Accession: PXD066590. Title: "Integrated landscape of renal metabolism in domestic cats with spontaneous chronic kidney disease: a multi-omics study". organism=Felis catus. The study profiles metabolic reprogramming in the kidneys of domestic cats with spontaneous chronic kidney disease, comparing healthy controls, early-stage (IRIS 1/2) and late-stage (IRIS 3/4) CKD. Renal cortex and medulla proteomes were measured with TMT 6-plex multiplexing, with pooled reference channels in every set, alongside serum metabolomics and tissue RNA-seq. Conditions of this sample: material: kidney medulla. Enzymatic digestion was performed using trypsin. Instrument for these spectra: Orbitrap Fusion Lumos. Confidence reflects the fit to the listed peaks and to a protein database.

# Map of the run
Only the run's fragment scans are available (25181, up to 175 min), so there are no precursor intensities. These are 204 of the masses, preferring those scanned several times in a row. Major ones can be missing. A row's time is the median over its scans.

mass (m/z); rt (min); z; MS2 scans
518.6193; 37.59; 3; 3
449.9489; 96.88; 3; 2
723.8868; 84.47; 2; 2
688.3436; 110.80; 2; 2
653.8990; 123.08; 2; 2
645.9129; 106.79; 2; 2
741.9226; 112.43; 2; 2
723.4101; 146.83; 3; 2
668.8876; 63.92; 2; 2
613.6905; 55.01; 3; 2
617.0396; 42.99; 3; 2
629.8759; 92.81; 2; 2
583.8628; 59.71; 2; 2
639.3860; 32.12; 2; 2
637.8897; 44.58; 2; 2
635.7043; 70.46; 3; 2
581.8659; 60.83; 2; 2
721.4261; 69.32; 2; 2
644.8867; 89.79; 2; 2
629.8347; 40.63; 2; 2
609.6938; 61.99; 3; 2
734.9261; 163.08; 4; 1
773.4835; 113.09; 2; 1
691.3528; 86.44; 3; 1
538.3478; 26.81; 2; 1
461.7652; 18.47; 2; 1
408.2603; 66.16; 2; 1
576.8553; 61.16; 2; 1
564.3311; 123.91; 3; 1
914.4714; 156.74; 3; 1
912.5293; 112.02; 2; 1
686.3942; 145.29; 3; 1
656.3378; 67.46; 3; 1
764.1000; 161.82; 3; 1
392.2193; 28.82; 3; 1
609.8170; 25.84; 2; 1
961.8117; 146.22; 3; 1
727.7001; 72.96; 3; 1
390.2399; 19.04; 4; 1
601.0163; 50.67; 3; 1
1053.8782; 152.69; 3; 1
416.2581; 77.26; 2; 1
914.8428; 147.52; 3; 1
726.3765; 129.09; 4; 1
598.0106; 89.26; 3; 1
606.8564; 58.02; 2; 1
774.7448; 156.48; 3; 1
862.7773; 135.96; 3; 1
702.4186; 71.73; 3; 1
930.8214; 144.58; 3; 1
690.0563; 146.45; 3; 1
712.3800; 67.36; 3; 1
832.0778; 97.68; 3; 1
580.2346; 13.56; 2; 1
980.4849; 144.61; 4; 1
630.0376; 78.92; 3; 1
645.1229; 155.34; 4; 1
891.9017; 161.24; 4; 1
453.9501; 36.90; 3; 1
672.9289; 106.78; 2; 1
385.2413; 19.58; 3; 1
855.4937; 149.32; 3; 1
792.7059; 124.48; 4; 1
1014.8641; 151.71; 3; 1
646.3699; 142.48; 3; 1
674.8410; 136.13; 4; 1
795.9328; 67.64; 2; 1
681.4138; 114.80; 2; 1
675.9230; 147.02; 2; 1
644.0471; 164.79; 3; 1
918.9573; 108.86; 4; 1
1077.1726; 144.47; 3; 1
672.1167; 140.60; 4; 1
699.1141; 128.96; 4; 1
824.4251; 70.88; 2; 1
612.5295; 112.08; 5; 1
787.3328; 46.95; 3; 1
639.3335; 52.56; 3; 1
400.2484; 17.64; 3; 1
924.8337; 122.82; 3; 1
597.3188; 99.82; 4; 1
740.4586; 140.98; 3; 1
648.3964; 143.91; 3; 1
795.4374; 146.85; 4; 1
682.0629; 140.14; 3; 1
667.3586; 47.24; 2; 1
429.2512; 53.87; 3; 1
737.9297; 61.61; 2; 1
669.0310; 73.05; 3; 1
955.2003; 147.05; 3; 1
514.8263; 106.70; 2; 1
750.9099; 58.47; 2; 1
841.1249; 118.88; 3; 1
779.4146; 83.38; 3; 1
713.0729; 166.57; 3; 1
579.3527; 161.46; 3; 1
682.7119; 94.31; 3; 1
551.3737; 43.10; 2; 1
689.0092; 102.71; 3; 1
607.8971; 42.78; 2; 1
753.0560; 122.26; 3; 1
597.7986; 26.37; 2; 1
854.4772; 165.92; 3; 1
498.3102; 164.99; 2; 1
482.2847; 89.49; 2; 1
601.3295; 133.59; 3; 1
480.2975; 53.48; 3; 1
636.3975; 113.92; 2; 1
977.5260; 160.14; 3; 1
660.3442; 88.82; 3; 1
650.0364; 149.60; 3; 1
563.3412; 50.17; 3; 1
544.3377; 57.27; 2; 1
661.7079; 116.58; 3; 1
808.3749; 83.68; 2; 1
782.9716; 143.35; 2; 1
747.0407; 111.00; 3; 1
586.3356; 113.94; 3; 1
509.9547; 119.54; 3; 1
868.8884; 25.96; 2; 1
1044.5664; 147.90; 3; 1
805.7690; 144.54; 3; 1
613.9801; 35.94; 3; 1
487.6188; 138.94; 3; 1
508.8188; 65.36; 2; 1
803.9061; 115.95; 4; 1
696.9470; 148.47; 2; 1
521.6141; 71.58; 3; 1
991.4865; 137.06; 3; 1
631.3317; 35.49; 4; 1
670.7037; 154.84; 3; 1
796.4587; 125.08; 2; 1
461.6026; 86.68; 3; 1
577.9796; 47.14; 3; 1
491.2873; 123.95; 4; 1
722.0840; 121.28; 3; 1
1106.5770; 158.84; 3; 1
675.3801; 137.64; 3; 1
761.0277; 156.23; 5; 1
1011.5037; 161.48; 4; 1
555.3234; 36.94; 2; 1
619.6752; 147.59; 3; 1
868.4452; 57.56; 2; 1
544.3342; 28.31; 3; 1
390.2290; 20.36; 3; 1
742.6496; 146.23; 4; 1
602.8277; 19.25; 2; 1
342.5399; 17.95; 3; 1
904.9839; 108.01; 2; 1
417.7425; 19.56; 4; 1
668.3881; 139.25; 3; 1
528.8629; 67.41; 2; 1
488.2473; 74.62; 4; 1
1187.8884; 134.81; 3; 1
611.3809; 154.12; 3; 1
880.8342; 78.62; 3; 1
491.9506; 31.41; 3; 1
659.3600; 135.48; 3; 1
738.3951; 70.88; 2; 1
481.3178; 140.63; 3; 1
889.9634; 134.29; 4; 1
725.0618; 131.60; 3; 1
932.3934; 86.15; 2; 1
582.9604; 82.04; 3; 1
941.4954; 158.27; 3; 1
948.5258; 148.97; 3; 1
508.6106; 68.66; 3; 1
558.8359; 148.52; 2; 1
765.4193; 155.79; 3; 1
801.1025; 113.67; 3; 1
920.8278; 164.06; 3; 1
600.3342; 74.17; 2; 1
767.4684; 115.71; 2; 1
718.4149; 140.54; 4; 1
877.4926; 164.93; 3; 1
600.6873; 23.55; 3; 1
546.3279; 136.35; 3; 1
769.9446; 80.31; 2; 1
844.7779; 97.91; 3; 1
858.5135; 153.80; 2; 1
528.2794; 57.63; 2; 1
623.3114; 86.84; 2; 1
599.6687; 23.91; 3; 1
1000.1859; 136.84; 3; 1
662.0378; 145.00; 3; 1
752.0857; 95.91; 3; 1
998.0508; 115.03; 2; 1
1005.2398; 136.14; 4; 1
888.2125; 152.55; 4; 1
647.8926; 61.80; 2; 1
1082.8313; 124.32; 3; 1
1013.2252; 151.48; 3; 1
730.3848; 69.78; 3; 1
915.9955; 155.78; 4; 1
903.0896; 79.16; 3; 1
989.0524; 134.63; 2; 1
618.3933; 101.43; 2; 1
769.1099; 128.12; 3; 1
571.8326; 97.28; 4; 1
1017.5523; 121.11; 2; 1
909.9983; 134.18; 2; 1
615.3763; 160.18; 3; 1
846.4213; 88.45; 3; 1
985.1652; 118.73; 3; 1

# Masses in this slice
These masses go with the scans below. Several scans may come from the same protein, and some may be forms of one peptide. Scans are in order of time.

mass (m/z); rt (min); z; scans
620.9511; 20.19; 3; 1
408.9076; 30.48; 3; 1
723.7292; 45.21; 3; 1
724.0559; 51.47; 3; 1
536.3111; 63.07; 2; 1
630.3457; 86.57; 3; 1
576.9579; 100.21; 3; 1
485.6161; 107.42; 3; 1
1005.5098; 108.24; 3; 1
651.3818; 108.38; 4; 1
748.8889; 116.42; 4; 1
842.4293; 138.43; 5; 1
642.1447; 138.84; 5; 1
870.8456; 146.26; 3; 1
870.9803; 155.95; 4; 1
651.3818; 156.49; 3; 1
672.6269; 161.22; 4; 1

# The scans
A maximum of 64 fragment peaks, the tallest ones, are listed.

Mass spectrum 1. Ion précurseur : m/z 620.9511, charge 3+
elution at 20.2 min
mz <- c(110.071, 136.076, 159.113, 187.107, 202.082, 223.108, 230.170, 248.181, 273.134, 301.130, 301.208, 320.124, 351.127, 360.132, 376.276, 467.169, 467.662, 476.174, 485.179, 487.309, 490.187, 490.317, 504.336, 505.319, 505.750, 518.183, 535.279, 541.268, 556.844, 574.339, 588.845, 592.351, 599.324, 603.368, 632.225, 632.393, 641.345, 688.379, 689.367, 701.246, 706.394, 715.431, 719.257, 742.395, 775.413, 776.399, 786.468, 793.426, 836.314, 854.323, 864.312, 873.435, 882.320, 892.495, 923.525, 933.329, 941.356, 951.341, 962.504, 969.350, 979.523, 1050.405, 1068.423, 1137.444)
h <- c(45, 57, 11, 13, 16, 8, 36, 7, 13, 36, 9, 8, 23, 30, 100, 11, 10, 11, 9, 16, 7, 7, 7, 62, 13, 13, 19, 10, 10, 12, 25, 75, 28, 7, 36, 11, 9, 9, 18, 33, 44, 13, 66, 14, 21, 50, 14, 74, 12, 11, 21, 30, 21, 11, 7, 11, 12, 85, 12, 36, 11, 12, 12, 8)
Fragment annotation: y1 +K(tmt) 376.276 | y2 +E 505.319 | y3 +S 592.351 | y4 +N 706.394 | y5 +S 793.426 | y6 +V 892.495 | y7 +S 979.523 | b2 +HY 301.130 | b4 +GC(cam) 518.183 | b5 +N 632.225 | b6 +S 719.257 | b6^2+ 360.132 | b7 +Y 882.320 | b8 +S 969.350 | b8^2+ 485.179 | b9 +V 1068.423 | y2-H2O 487.309 | y3-H2O 574.339 | y4-H2O 688.379 | y4-NH3 689.367 | y5-H2O 775.413 | y5-NH3 776.399 | y7-NH3 962.504 | b6-H2O 701.246 | b6-H2O^2+ 351.127 | b7-H2O 864.312 | b8-H2O 951.341 | b8-H2O^2+ 476.174 | b9-H2O 1050.405 | b10-H2O 1137.444 | a2 273.134 | a4 490.187 | a7 854.323 | a8 941.356 | internal SV-CO 159.113 | internal SV 187.107 | internal NS 202.082 | imm. H 110.071 | imm. Y 136.076 | intact tag 230.170
First choice: HYGC(cam)NSYSVSNSEK(tmt) (secure)
Protein: Cathepsin B (CTSB, A0ABI7WT34)

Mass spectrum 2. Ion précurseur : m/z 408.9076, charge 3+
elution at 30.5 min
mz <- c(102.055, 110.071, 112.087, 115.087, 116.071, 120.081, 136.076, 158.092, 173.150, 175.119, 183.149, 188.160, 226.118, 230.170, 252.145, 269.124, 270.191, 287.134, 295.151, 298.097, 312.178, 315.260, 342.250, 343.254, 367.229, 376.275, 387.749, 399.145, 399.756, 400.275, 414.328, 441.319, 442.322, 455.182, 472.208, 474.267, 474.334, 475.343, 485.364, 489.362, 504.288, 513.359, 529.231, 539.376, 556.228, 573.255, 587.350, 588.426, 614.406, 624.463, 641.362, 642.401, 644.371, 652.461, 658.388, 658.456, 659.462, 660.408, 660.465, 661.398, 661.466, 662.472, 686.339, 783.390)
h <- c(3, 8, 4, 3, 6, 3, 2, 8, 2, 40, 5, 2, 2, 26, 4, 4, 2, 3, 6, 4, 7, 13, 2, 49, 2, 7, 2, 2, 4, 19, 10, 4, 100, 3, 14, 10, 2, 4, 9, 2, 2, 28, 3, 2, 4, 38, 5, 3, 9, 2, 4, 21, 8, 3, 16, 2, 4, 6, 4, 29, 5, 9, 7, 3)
Fragment annotation: y1 +R 175.119 | y2 +H 312.178 | y3 +C(cam) 472.208 | y4 +T 573.255 | y4^2+ 287.134 | y5 +I 686.339 | y6 +P 783.390 | b1 +(tmt)-L 343.254 | b2 +V 442.322 | b3 +P 539.376 | b4 +I 652.461 | y1-NH3 158.092 | y2-NH3 295.151 | y3-NH3 455.182 | y4-NH3 556.228 | a1 315.260 | a2 414.328 | a4 624.463 | internal C(cam)H 298.097 | internal TC(cam)H 399.145 | imm. H 110.071 | imm. R-NH3 112.087 | intact tag 230.170
First choice: (tmt)-LVPITC(cam)HR (secure)
Protein: Milk fat globule EGF and factor V/VIII domain containing (MFGE8, A0ABI7YUF9)

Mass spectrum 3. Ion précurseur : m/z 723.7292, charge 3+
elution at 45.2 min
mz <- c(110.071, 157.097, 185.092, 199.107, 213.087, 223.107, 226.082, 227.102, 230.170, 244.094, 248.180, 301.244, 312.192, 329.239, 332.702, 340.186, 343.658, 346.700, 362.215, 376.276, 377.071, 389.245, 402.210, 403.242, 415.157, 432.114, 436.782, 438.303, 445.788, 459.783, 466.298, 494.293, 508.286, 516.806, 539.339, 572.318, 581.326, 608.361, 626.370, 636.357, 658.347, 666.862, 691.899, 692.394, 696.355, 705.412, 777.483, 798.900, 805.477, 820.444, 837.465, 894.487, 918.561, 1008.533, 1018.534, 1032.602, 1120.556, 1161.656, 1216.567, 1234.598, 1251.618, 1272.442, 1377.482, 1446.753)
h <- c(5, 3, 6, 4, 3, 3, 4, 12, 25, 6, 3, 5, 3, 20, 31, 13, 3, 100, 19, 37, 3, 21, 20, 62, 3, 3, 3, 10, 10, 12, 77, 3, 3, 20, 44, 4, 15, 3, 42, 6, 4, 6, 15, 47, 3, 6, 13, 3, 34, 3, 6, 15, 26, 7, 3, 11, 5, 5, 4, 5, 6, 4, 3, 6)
Fragment annotation: y1 +K(tmt) 376.276 | y2 +Y 539.339 | y3 +S 626.370 | y4^2+ +P 362.215 | y5 +N 837.465 | y6 +G 894.487 | y7 +N 1008.533 | y9 +NE 1251.618 | b1 +(tmt)-V 329.239 | b2 +H 466.298 | b4 +PE 692.394 | b4^2+ 346.700 | b5 +I 805.477 | b5^2+ 403.242 | b6 +I 918.561 | b6^2+ 459.783 | b7 +N 1032.602 | b7^2+ 516.806 | b8 +E 1161.656 | b8^2+ 581.326 | b10^2+ +NG 666.862 | b11 +N 1446.753 | y3-H2O 608.361 | y4-H2O 705.412 | y5-NH3 820.444 | y8-NH3 1120.556 | y9-NH3 1234.598 | b8-H2O^2+ 572.318 | b10-NH3^2+ 658.347 | a1 301.244 | a2 438.303 | a5 777.483 | internal PS-CO 157.097 | internal PS 185.092 | internal PE-CO 199.107 | internal NE-H2O 226.082 | internal PE 227.102 | internal NE 244.094 | internal PEI 340.186 | internal NENG 415.157 | internal PEIINE 696.355 | imm. H 110.071 | intact tag 230.170
First choice: (tmt)-VHPEIINENGNPSYK(tmt) (secure)
Protein: Thioredoxin domain-containing protein 12 (TXNDC12, A0ABI7YSH7)

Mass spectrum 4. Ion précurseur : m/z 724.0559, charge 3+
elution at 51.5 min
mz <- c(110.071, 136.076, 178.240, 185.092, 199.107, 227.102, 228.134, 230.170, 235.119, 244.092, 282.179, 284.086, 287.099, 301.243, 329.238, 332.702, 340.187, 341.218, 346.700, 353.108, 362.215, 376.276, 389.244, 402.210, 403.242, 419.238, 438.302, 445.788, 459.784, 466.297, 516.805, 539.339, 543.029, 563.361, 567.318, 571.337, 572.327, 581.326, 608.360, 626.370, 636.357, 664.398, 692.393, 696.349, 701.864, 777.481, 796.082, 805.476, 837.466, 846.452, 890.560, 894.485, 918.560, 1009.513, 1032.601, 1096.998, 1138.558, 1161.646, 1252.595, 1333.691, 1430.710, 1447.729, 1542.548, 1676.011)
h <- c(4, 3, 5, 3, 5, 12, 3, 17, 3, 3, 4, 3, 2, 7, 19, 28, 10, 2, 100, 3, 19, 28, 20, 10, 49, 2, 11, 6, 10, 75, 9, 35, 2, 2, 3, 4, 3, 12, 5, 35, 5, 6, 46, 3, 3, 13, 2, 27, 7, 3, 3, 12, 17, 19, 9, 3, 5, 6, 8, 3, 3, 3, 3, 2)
Relative to scan 3, this peptide measures about 0.98 Da heavier. Shared peaks include that scan's b8, b8^2+, y1, y2, y3, y4^2+, y5 and y6. Moved by the same mass: that scan's b11 to 1447.729, y7 to 1009.513, y9 to 1252.595.
Fragment annotation: y1 +K(tmt) 376.276 | y2 +Y 539.339 | y3 +S 626.370 | y4^2+ +P 362.215 | y5 +N 837.466 | y5^2+ 419.238 | y6 +G 894.485 | y7 +N(deam) 1009.513 | y8 +E 1138.558 | y9 +N 1252.595 | b1 +(tmt)-V 329.238 | b2 +H 466.297 | b3^2+ +P 282.179 | b4 +E 692.393 | b4^2+ 346.700 | b5 +I 805.476 | b5^2+ 403.242 | b6 +I 918.560 | b6^2+ 459.784 | b7 +N 1032.601 | b7^2+ 516.805 | b8 +E 1161.646 | b8^2+ 581.326 | b10 +N(deam)G 1333.691 | b11 +N 1447.729 | y3-H2O 608.360 | b11-NH3 1430.710 | a1 301.243 | a2 438.302 | a4 664.398 | a5 777.481 | a6 890.560 | internal PS 185.092 | internal PE-CO 199.107 | internal PE 227.102 | internal IN 228.134 | internal HP 235.119 | internal NE 244.092 | internal N(deam)GN 287.099 | internal PEI 340.187 | internal IIN 341.218 | imm. H 110.071 | imm. Y 136.076 | intact tag 230.170
First choice: (tmt)-VHPEIINEN(deam)GNPSYK(tmt) (secure)
Protein: Thioredoxin domain-containing protein 12 (TXNDC12, A0ABI7YSH7)

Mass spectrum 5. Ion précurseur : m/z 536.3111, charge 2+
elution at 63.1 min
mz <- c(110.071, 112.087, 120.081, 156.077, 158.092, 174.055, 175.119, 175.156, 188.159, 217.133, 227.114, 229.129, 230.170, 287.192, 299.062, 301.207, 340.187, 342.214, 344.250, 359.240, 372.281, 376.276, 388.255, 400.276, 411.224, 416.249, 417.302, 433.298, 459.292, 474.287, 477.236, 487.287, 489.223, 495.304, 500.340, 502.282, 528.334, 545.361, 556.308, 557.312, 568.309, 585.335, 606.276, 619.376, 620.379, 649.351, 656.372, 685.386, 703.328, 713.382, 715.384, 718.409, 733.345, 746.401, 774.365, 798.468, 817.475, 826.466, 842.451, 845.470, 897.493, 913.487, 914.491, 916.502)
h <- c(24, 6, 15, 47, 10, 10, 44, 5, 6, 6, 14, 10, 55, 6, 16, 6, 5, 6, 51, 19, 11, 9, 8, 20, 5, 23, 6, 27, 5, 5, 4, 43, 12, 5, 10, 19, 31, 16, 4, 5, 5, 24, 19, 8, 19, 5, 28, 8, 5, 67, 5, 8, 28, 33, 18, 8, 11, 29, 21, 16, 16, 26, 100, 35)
Fragment annotation: y1 +R 175.119 | y3 +LA 359.240 | y5 +PE 585.335 | y6 +A 656.372 | b1 +(tmt)-W 416.249 | b2 +A 487.287 | b4 +PE 713.382 | b5 +L 826.466 | y1-NH3 158.092 | y2-NH3 229.129 | y3-NH3 342.214 | y5-NH3 568.309 | a1 388.255 | a2 459.292 | a4 685.386 | a5 798.468 | internal PEL 340.187 | internal APEL 411.224 | imm. R-NH3 112.087 | intact tag 230.170
First choice: (tmt)-WAPELAR (secure)
Protein: Milk fat globule EGF and factor V/VIII domain containing (MFGE8, A0ABI7YUF9)

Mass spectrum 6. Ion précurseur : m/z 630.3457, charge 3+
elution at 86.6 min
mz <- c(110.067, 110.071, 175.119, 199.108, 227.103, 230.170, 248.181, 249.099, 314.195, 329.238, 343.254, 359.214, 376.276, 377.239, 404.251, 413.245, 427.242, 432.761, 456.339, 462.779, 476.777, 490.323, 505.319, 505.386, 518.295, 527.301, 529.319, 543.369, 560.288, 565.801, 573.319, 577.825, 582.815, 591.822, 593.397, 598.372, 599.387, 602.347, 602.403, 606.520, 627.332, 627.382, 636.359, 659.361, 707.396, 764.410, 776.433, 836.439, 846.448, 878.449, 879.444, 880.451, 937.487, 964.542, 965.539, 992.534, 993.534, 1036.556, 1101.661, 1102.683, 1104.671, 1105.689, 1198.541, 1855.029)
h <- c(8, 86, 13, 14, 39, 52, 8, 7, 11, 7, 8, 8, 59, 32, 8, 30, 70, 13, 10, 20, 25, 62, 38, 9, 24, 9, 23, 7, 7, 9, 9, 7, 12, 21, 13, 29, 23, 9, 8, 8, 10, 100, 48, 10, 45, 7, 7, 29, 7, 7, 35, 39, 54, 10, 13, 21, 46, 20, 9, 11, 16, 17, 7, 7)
Fragment annotation: y1 +K(tmt) 376.276 | y2 +E 505.319 | y3 +M 636.359 | y4 +A 707.396 | y5 +E 836.439 | y6 +T 937.487 | y7 +V 1036.556 | b1 +(tmt)-F 377.239 | b2 +L 490.323 | b3 +H 627.382 | b3^2+ 314.195 | b5^2+ +PE 427.242 | b6^2+ +V 476.777 | b7^2+ +T 527.301 | b8^2+ +E 591.822 | b7-H2O^2+ 518.295 | b8-H2O^2+ 582.815 | a3 599.387 | internal PE-CO 199.108 | internal PE 227.103 | imm. H 110.071 | intact tag 230.170
First choice: (tmt)-FLHPEVTEAMEK(tmt) (secure)
Protein: Ubiquitin-like protein 4A (SLC10A3, A0ABI7VT17)

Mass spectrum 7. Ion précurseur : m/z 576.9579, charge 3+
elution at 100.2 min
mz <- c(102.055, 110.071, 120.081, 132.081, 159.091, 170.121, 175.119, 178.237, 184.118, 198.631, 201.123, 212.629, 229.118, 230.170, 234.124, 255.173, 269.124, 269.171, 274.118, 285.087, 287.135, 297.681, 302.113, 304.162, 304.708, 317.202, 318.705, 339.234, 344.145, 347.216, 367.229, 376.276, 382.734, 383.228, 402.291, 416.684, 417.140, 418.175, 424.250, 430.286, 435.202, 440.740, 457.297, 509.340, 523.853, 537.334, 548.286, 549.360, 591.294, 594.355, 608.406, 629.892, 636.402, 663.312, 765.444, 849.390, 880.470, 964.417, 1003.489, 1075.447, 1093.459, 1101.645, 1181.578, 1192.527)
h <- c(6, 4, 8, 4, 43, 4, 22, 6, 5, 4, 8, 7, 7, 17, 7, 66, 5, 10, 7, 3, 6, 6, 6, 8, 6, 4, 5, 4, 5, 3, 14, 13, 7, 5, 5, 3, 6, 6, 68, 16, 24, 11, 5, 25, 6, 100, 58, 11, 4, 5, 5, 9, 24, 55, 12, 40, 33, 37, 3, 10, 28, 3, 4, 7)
Fragment annotation: y1 +R 175.119 | y2 +E 304.162 | y3 +M 435.202 | y4 +L 548.286 | y5 +D 663.312 | y6 +W 849.390 | y7 +D 964.417 | y8 +E 1093.459 | y9 +V 1192.527 | b1 +(tmt)-H 367.229 | b1^2+ 184.118 | b2 +G 424.250 | b2^2+ 212.629 | b3 +I 537.334 | b3^2+ 269.171 | b4 +V 636.402 | b4^2+ 318.705 | b5 +E 765.444 | b5^2+ 383.228 | b6 +D 880.470 | b6^2+ 440.740 | b8 +WD 1181.578 | b8^2+ 591.294 | y2-NH3 287.135 | y3-NH3 418.175 | y6-NH3^2+ 416.684 | y8-H2O 1075.447 | a1 339.234 | a3 509.340 | a4 608.406 | internal VE-CO 201.123 | internal VE 229.118 | internal DW-CO 274.118 | internal DW 302.113 | internal VED 344.145 | internal DWD 417.140 | imm. E 102.055 | imm. H 110.071 | imm. W 159.091 | intact tag 230.170
First choice: (tmt)-HGIVEDWDLMER (secure)
Protein: Actin related protein 3 (ACTR3, A0ABI7YWM1)

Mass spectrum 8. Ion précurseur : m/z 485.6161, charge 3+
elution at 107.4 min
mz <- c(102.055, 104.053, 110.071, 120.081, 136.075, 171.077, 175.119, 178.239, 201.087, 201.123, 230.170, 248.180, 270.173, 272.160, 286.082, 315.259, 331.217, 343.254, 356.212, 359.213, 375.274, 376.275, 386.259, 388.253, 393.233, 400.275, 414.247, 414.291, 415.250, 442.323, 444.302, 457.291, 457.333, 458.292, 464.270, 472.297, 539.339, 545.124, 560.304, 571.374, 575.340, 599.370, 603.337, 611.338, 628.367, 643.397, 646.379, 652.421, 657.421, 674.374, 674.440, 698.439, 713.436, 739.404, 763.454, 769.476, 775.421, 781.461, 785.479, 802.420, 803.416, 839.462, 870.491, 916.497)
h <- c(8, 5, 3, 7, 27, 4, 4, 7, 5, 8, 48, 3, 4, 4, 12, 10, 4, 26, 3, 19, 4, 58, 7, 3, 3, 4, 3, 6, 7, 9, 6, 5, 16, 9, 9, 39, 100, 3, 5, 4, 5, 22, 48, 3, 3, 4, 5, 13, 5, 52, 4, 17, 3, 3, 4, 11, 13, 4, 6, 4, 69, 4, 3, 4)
Fragment annotation: y1 +K(tmt) 376.275 | y2 +Y 539.339 | y2^2+ 270.173 | y3 +I 652.421 | y4 +E 781.461 | b1 +(tmt)-E 359.213 | b2 +I 472.297 | b3 +M 603.337 | b4 +A 674.374 | b5 +E 803.416 | b6 +I 916.497 | y4-H2O 763.454 | a1 331.217 | a2 444.302 | a3 575.340 | a4 646.379 | a5 775.421 | internal AE 201.087 | imm. E 102.055 | imm. M 104.053 | imm. Y 136.075 | intact tag 230.170
First choice: (tmt)-EIMAEIYK(tmt) (secure)
Protein: Cathepsin B (CTSB, A0ABI7WT34)

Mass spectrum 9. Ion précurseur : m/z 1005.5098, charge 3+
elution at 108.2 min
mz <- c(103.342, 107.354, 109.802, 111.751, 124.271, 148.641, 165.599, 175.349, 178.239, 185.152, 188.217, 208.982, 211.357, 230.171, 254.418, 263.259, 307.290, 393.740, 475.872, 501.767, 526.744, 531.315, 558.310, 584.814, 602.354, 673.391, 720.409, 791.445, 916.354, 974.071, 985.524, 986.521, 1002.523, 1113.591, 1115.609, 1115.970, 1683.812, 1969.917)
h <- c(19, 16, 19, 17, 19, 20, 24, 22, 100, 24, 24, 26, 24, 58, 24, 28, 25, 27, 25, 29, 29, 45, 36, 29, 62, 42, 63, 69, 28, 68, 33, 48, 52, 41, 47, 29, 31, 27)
Fragment annotation: y4 720.409 | y5 +A 791.445 | y7 +GH 985.524 | y8 +Q 1113.591 | b3 +(tmt)-MVA 531.315 | b4 +A 602.354 | b5 +A 673.391 | b8 +TNN 1002.523 | b9 +L 1115.609 | intact tag 230.171
First choice: (tmt)-MVAAATNNLC(cam)EAANAAVQGHASQEK(tmt) (probable)
Protein: Talin 1 (TLN1, A0ABI7X3Y4)

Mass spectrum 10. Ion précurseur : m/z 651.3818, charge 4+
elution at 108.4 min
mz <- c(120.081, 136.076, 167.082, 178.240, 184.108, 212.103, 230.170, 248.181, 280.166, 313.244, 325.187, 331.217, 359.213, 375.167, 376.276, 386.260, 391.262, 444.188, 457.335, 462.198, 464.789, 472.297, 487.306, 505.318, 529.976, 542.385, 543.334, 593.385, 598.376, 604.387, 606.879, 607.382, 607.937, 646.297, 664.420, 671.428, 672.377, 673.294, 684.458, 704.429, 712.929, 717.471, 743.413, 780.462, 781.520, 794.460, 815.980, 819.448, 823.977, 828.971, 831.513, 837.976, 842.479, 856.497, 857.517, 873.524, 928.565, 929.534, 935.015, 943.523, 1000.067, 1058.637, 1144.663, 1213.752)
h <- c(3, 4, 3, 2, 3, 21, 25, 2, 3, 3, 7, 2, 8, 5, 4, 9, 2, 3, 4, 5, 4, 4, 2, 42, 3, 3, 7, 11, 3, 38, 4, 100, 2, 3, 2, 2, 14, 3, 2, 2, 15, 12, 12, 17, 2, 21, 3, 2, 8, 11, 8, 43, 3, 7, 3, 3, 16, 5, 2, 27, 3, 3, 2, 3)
Fragment annotation: y2 +K(tmt)E 505.318 | y3 +V 604.387 | y4 +I 717.471 | y5 +N 831.513 | y6 +P 928.565 | y6^2+ 464.789 | b1 +(tmt)-E 359.213 | b2 +L 472.297 | b3 +A 543.334 | b4 +E 672.377 | b5 +A 743.413 | b6 +I 856.497 | b7 +K(tmt) 1213.752 | b7^2+ 607.382 | b9^2+ +PN 712.929 | b10^2+ +Y 794.460 | b11^2+ +S 837.976 | b13^2+ +PN 943.523 | b14^2+ +I 1000.067 | y2-H2O 487.306 | b7-H2O^2+ 598.376 | b11-H2O^2+ 828.971 | b13-NH3^2+ 935.015 | a1 331.217 | internal PN-CO 184.108 | internal PN 212.103 | internal PNI 325.187 | internal PNY 375.167 | internal VK(tmt) 457.335 | internal PNYS 462.198 | internal AIK(tmt) 542.385 | internal EAIK(tmt) 671.428 | internal PNYSPN 673.294 | internal NIVK(tmt) 684.458 | imm. Y 136.076 | intact tag 230.170
First choice: (tmt)-ELAEAIK(tmt)PNYSPNIVK(tmt)E (secure)
Protein: CN hydrolase domain-containing protein (UPB1, A0ABI8A9B9)

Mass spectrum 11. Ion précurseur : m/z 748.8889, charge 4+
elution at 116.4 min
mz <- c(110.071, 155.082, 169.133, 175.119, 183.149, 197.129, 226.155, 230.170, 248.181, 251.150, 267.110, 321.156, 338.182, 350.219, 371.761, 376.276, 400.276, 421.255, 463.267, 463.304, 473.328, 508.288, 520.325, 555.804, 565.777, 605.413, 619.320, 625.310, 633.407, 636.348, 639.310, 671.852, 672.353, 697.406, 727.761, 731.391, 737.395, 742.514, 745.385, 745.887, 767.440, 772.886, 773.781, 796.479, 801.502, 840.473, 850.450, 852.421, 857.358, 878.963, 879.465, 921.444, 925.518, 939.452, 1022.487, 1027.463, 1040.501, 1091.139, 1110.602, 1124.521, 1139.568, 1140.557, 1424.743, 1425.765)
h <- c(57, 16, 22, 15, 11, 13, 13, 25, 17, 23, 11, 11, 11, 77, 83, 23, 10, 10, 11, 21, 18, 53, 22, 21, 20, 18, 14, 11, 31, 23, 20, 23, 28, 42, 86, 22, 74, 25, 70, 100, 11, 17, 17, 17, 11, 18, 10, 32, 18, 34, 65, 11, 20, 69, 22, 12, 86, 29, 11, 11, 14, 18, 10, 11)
Fragment annotation: y1 +R 175.119 | y2 +Y 338.182 | y4 +GL 508.288 | y5 +Q 636.348 | y6 +T 737.395 | y7 +D 852.421 | y8 +S 939.452 | y9 +T 1040.501 | y10 +V 1139.568 | b3 +LVH 350.219 | b4 +L 463.304 | b5 +G 520.325 | b6 +L 633.407 | b8 +PA 801.502 | b12^2+ 671.852 | b13^2+ +F 745.385 | b15^2+ +PL 850.450 | b16^2+ +G 878.963 | y2-NH3 321.156 | y5-NH3 619.320 | y8-H2O 921.444 | y9-H2O 1022.487 | b13-CH4SO 1425.765 | a6 605.413 | internal GP 155.082 | internal PV-CO 169.133 | internal PV 197.129 | internal HL 251.150 | internal EH 267.110 | internal HLGL 421.255 | imm. H 110.071 | b12^2+ M+1 672.353 | b13^2+ M+1 745.887 | b16^2+ M+1 879.465
First choice: LVHLGLPAM(ox)EHQFPLGPVTSDTQGLYR (secure)
Protein: Ig-like domain-containing protein (A1BG, A0ABI8APP3)

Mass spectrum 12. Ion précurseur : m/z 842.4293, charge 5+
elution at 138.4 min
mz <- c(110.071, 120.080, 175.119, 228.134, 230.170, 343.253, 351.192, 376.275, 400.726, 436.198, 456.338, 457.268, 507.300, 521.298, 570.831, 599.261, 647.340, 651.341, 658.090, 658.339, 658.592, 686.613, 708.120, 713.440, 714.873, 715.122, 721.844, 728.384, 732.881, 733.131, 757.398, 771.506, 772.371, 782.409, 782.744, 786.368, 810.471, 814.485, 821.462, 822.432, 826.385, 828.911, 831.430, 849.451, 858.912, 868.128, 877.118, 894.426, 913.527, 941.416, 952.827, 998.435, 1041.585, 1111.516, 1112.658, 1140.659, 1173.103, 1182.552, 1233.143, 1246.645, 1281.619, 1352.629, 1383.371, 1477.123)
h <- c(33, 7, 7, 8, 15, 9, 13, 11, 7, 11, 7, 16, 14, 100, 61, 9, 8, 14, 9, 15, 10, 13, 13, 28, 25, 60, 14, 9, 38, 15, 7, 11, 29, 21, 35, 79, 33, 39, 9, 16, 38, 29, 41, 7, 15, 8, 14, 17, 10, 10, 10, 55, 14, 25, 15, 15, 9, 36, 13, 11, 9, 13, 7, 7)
Fragment annotation: y1 +R 175.119 | y3 +TC(cam) 436.198 | y4 +Y 599.261 | y7 +GGL 826.385 | y8 +D 941.416 | y9 +G 998.435 | y10 +L 1111.516 | y11 +A 1182.552 | y12 +V 1281.619 | b4^2+ 351.192 | b5^2+ +V 400.726 | b6 +L 913.527 | b6^2+ 457.268 | b7 +Q 1041.585 | b7^2+ 521.298 | b8 +V 1140.659 | b8^2+ 570.831 | b11^2+ +PMS 728.384 | b13^2+ +ST 822.432 | b19^2+ 1173.103 | b19^3+ 782.409 | b20^2+ +F 1246.645 | b20^3+ 831.430 | b21^3+ +H 877.118 | b23^3+ +LN 952.827 | a8 1112.658 | internal QV 228.134 | imm. H 110.071 | imm. F 120.080 | intact tag 230.170 | b19^3+ M+1 782.744
First choice: (tmt)-RGEEVLQVPMSSTSPDRVFFHLNAVALGDGGLYTC(cam)R (secure)
Protein: Ig-like domain-containing protein (A1BG, A0ABI8APP3)

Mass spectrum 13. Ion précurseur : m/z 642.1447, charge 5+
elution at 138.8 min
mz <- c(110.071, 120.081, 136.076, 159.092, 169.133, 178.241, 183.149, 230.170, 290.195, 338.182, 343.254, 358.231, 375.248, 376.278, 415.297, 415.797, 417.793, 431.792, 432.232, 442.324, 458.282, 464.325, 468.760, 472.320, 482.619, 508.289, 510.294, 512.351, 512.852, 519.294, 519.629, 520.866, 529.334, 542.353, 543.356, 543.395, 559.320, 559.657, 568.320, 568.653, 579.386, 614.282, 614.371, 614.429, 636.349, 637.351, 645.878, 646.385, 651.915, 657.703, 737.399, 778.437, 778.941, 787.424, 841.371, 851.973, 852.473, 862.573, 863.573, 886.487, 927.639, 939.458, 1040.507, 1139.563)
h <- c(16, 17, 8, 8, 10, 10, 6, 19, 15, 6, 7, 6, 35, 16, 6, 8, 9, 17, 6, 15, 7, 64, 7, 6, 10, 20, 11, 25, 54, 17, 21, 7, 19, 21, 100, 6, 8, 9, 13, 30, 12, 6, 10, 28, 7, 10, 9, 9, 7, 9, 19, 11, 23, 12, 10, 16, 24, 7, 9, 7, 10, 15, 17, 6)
Fragment annotation: y2 +YR 338.182 | y4 +GL 508.289 | y5 +Q 636.349 | y6 +T 737.399 | y8 +SD 939.458 | y9 +T 1040.507 | y10 +V 1139.563 | b1 +(tmt)-L 343.254 | b2 +V 442.324 | b3 +H 579.386 | b3^2+ 290.195 | b5^2+ +LG 375.248 | b6 +L 862.573 | b6^2+ 431.792 | b10^2+ 645.878 | b12^2+ +HQ 778.437 | b12^3+ 519.294 | b13^2+ +F 851.973 | b13^3+ 568.320 | imm. H 110.071 | imm. F 120.081 | imm. Y 136.076 | intact tag 230.170 | b12^3+ M+1 519.629 | b13^3+ M+1 568.653 | y5 M+1 637.351 | b10^2+ M+1 646.385 | b12^2+ M+1 778.941 | b13^2+ M+1 852.473 | b6 M+1 863.573
First choice: (tmt)-LVHLGLPAMEHQFPLGPVTSDTQGLYR picked at isotope +1 (probable)
Protein: Ig-like domain-containing protein (A1BG, A0ABI8APP3)

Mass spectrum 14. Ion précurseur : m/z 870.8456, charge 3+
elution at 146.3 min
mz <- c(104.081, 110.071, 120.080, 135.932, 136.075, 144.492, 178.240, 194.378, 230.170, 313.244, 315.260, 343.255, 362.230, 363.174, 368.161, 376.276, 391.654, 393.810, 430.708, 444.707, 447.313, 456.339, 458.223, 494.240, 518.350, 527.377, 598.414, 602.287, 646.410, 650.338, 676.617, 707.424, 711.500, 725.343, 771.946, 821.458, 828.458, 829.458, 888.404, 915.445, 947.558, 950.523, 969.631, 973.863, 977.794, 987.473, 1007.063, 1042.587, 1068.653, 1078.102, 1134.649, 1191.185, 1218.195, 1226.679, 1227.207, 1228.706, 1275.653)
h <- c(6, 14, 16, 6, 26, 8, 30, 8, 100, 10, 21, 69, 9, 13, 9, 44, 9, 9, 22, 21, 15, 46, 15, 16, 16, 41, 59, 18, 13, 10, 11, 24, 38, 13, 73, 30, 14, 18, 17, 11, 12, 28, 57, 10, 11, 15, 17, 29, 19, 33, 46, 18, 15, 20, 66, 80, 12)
Fragment annotation: y1 +K(tmt) 376.276 | y2 +A 447.313 | y3 +A 518.350 | y4 +Q 646.410 | y7 +PLL 969.631 | y12^2+ 707.424 | y13^2+ +E 771.946 | y14^2+ +D 829.458 | y16^2+ +LE 950.523 | y17^2+ +L 1007.063 | y18^2+ +A 1042.587 | y19^2+ +A 1078.102 | y20^2+ +L 1134.649 | b1 +(tmt)-L 343.255 | b2 +L 456.339 | b3 +A 527.377 | b4 +A 598.414 | b5 +L 711.500 | b8 +LED 1068.653 | b14^2+ 821.458 | a1 315.260 | intact tag 230.170
First choice: (tmt)-LLAALLEDEGSSGRPLLQAAK(tmt) (secure)
Protein: Talin 1 (TLN1, A0ABI7X3Y4)

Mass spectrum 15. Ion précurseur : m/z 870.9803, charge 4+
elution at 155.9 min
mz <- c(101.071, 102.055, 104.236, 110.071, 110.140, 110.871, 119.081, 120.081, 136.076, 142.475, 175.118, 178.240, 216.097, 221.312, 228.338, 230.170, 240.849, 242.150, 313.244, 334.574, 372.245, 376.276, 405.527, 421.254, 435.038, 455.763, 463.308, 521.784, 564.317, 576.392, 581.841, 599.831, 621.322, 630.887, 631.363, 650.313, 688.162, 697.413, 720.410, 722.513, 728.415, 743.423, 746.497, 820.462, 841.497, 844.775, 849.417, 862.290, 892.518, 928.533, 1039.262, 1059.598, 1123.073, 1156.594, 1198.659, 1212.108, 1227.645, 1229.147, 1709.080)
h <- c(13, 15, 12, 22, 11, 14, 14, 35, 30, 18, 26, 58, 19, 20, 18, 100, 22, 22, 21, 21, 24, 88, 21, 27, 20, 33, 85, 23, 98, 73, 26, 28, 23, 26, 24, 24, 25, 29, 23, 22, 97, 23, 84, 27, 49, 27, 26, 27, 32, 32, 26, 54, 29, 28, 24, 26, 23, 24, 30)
Fragment annotation: no ion series assigned
First choice: unidentified

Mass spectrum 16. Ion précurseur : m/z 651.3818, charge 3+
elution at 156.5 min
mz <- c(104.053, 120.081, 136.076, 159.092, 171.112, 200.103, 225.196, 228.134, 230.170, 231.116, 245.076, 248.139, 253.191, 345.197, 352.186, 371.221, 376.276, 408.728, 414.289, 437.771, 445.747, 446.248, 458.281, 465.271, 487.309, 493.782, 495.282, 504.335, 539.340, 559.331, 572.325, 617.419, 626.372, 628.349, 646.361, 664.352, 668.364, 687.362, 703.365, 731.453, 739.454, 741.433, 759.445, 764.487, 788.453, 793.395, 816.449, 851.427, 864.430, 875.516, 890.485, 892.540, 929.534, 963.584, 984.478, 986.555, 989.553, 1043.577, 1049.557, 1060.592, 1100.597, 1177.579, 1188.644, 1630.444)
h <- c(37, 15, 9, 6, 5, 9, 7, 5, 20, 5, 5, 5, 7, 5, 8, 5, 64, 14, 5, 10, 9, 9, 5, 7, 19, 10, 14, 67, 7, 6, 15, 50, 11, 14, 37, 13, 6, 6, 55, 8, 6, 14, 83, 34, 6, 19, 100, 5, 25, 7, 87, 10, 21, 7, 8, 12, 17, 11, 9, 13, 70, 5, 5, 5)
Fragment annotation: y1 +K(tmt) 376.276 | y2 +Q 504.335 | y3 +L 617.419 | y4 +F 764.487 | y5 +Q 892.540 | y6 +A 963.584 | y10^3+ 465.271 | b1 +(tmt)-D 345.197 | b2 +I 458.281 | b3 +T 559.331 | b4 +S 646.361 | b5 +I 759.445 | b6 +M 890.485 | b7 +V 989.553 | b8 +A 1060.592 | b9 +Q 1188.644 | y2-NH3 487.309 | y5-NH3 875.516 | b4-H2O 628.349 | b5-H2O 741.433 | a5 731.453 | internal VA 171.112 | internal AQ 200.103 | internal MV 231.116 | imm. M 104.053 | imm. F 120.081 | intact tag 230.170
First choice: (tmt)-DITSIMVAQFLQK(tmt) (secure)
Protein: Albumin domain-containing protein (LOC101095098, A0ABI7XF01)

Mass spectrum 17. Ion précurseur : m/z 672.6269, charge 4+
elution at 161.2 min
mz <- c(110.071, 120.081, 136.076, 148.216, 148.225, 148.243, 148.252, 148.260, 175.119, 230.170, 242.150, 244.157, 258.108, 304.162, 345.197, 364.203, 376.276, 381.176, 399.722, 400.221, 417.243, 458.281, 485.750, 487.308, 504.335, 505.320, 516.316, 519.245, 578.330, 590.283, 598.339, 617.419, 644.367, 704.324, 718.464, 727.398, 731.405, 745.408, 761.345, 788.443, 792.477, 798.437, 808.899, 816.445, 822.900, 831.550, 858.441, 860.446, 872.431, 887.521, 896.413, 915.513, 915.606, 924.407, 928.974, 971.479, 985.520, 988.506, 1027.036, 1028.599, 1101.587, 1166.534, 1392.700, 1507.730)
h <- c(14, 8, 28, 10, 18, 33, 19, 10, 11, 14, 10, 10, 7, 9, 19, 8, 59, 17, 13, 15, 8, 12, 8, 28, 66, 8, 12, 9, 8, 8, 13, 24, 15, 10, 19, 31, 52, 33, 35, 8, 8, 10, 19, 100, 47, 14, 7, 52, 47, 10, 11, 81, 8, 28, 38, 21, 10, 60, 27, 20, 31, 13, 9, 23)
Fragment annotation: y1 +K(tmt) 376.276 | y2 +Q 504.335 | y3 +L 617.419 | y4 +T 718.464 | y5 +L 831.550 | b2 +(tmt)-EC(cam) 519.245 | b3 +A 590.283 | b4 +N 704.324 | b5 +G 761.345 | b6 +Y 924.407 | b8 +LE 1166.534 | b10 +LL 1392.700 | b11 +D 1507.730 | b12^2+ +H 822.900 | b13^2+ +V 872.431 | b14^2+ +L 928.974 | b15^2+ +L 985.520 | y2-NH3 487.308 | y2-NH3^2+ 244.157 | b16-H2O^2+ 1027.036 | a6 896.413 | imm. H 110.071 | imm. Y 136.076 | intact tag 230.170
First choice: (tmt)-EC(cam)ANGYLELLDHVLLTLQK(tmt) (secure)
Protein: Talin 1 (TLN1, A0ABI7X3Y4)

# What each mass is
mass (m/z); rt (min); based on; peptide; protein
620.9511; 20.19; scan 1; HYGC(cam)NSYSVSNSEK(tmt); CTSB
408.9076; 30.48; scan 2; (tmt)-LVPITC(cam)HR; MFGE8
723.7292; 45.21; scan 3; (tmt)-VHPEIINENGNPSYK(tmt); TXNDC12
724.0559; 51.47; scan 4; (tmt)-VHPEIINEN(deam)GNPSYK(tmt); TXNDC12
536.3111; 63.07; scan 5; (tmt)-WAPELAR; MFGE8
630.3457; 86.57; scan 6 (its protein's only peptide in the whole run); (tmt)-FLHPEVTEAMEK(tmt); SLC10A3 (rests on one peptide)
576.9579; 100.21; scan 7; (tmt)-HGIVEDWDLMER; ACTR3
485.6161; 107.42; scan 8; (tmt)-EIMAEIYK(tmt); CTSB
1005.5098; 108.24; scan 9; (tmt)-MVAAATNNLC(cam)EAANAAVQGHASQEK(tmt); TLN1
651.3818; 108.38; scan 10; (tmt)-ELAEAIK(tmt)PNYSPNIVK(tmt)E; UPB1
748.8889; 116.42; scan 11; LVHLGLPAM(ox)EHQFPLGPVTSDTQGLYR; A1BG
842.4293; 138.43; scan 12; (tmt)-RGEEVLQVPMSSTSPDRVFFHLNAVALGDGGLYTC(cam)R; A1BG
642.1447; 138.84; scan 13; (tmt)-LVHLGLPAMEHQFPLGPVTSDTQGLYR picked at isotope +1; A1BG
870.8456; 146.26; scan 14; (tmt)-LLAALLEDEGSSGRPLLQAAK(tmt); TLN1
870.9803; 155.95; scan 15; unknown; -
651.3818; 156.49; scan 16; (tmt)-DITSIMVAQFLQK(tmt); Albumin domain-containing protein (A0ABI7XF01)
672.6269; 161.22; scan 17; (tmt)-EC(cam)ANGYLELLDHVLLTLQK(tmt); TLN1

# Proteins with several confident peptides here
- Scans 1 and 8: 2 peptides of Cathepsin B (CTSB, A0ABI7WT34). These scans cover residues 224-245 of its 339 residues.
- Scans 2 and 5: 2 peptides of Milk fat globule EGF and factor V/VIII domain containing (MFGE8, A0ABI7YUF9). These scans cover residues 135-141 and 242-249 of its 422 residues.
- Scans 9, 14 and 17: 3 peptides of Talin 1 (TLN1, A0ABI7X3Y4). These scans cover residues 593-613, 2259-2277 and 2416-2440 of its 2558 residues.
- Scans 11, 12 and 13: 2 peptides of Ig-like domain-containing protein (A1BG, A0ABI8APP3). These scans cover residues 69-95 and 249-284 of its 503 residues.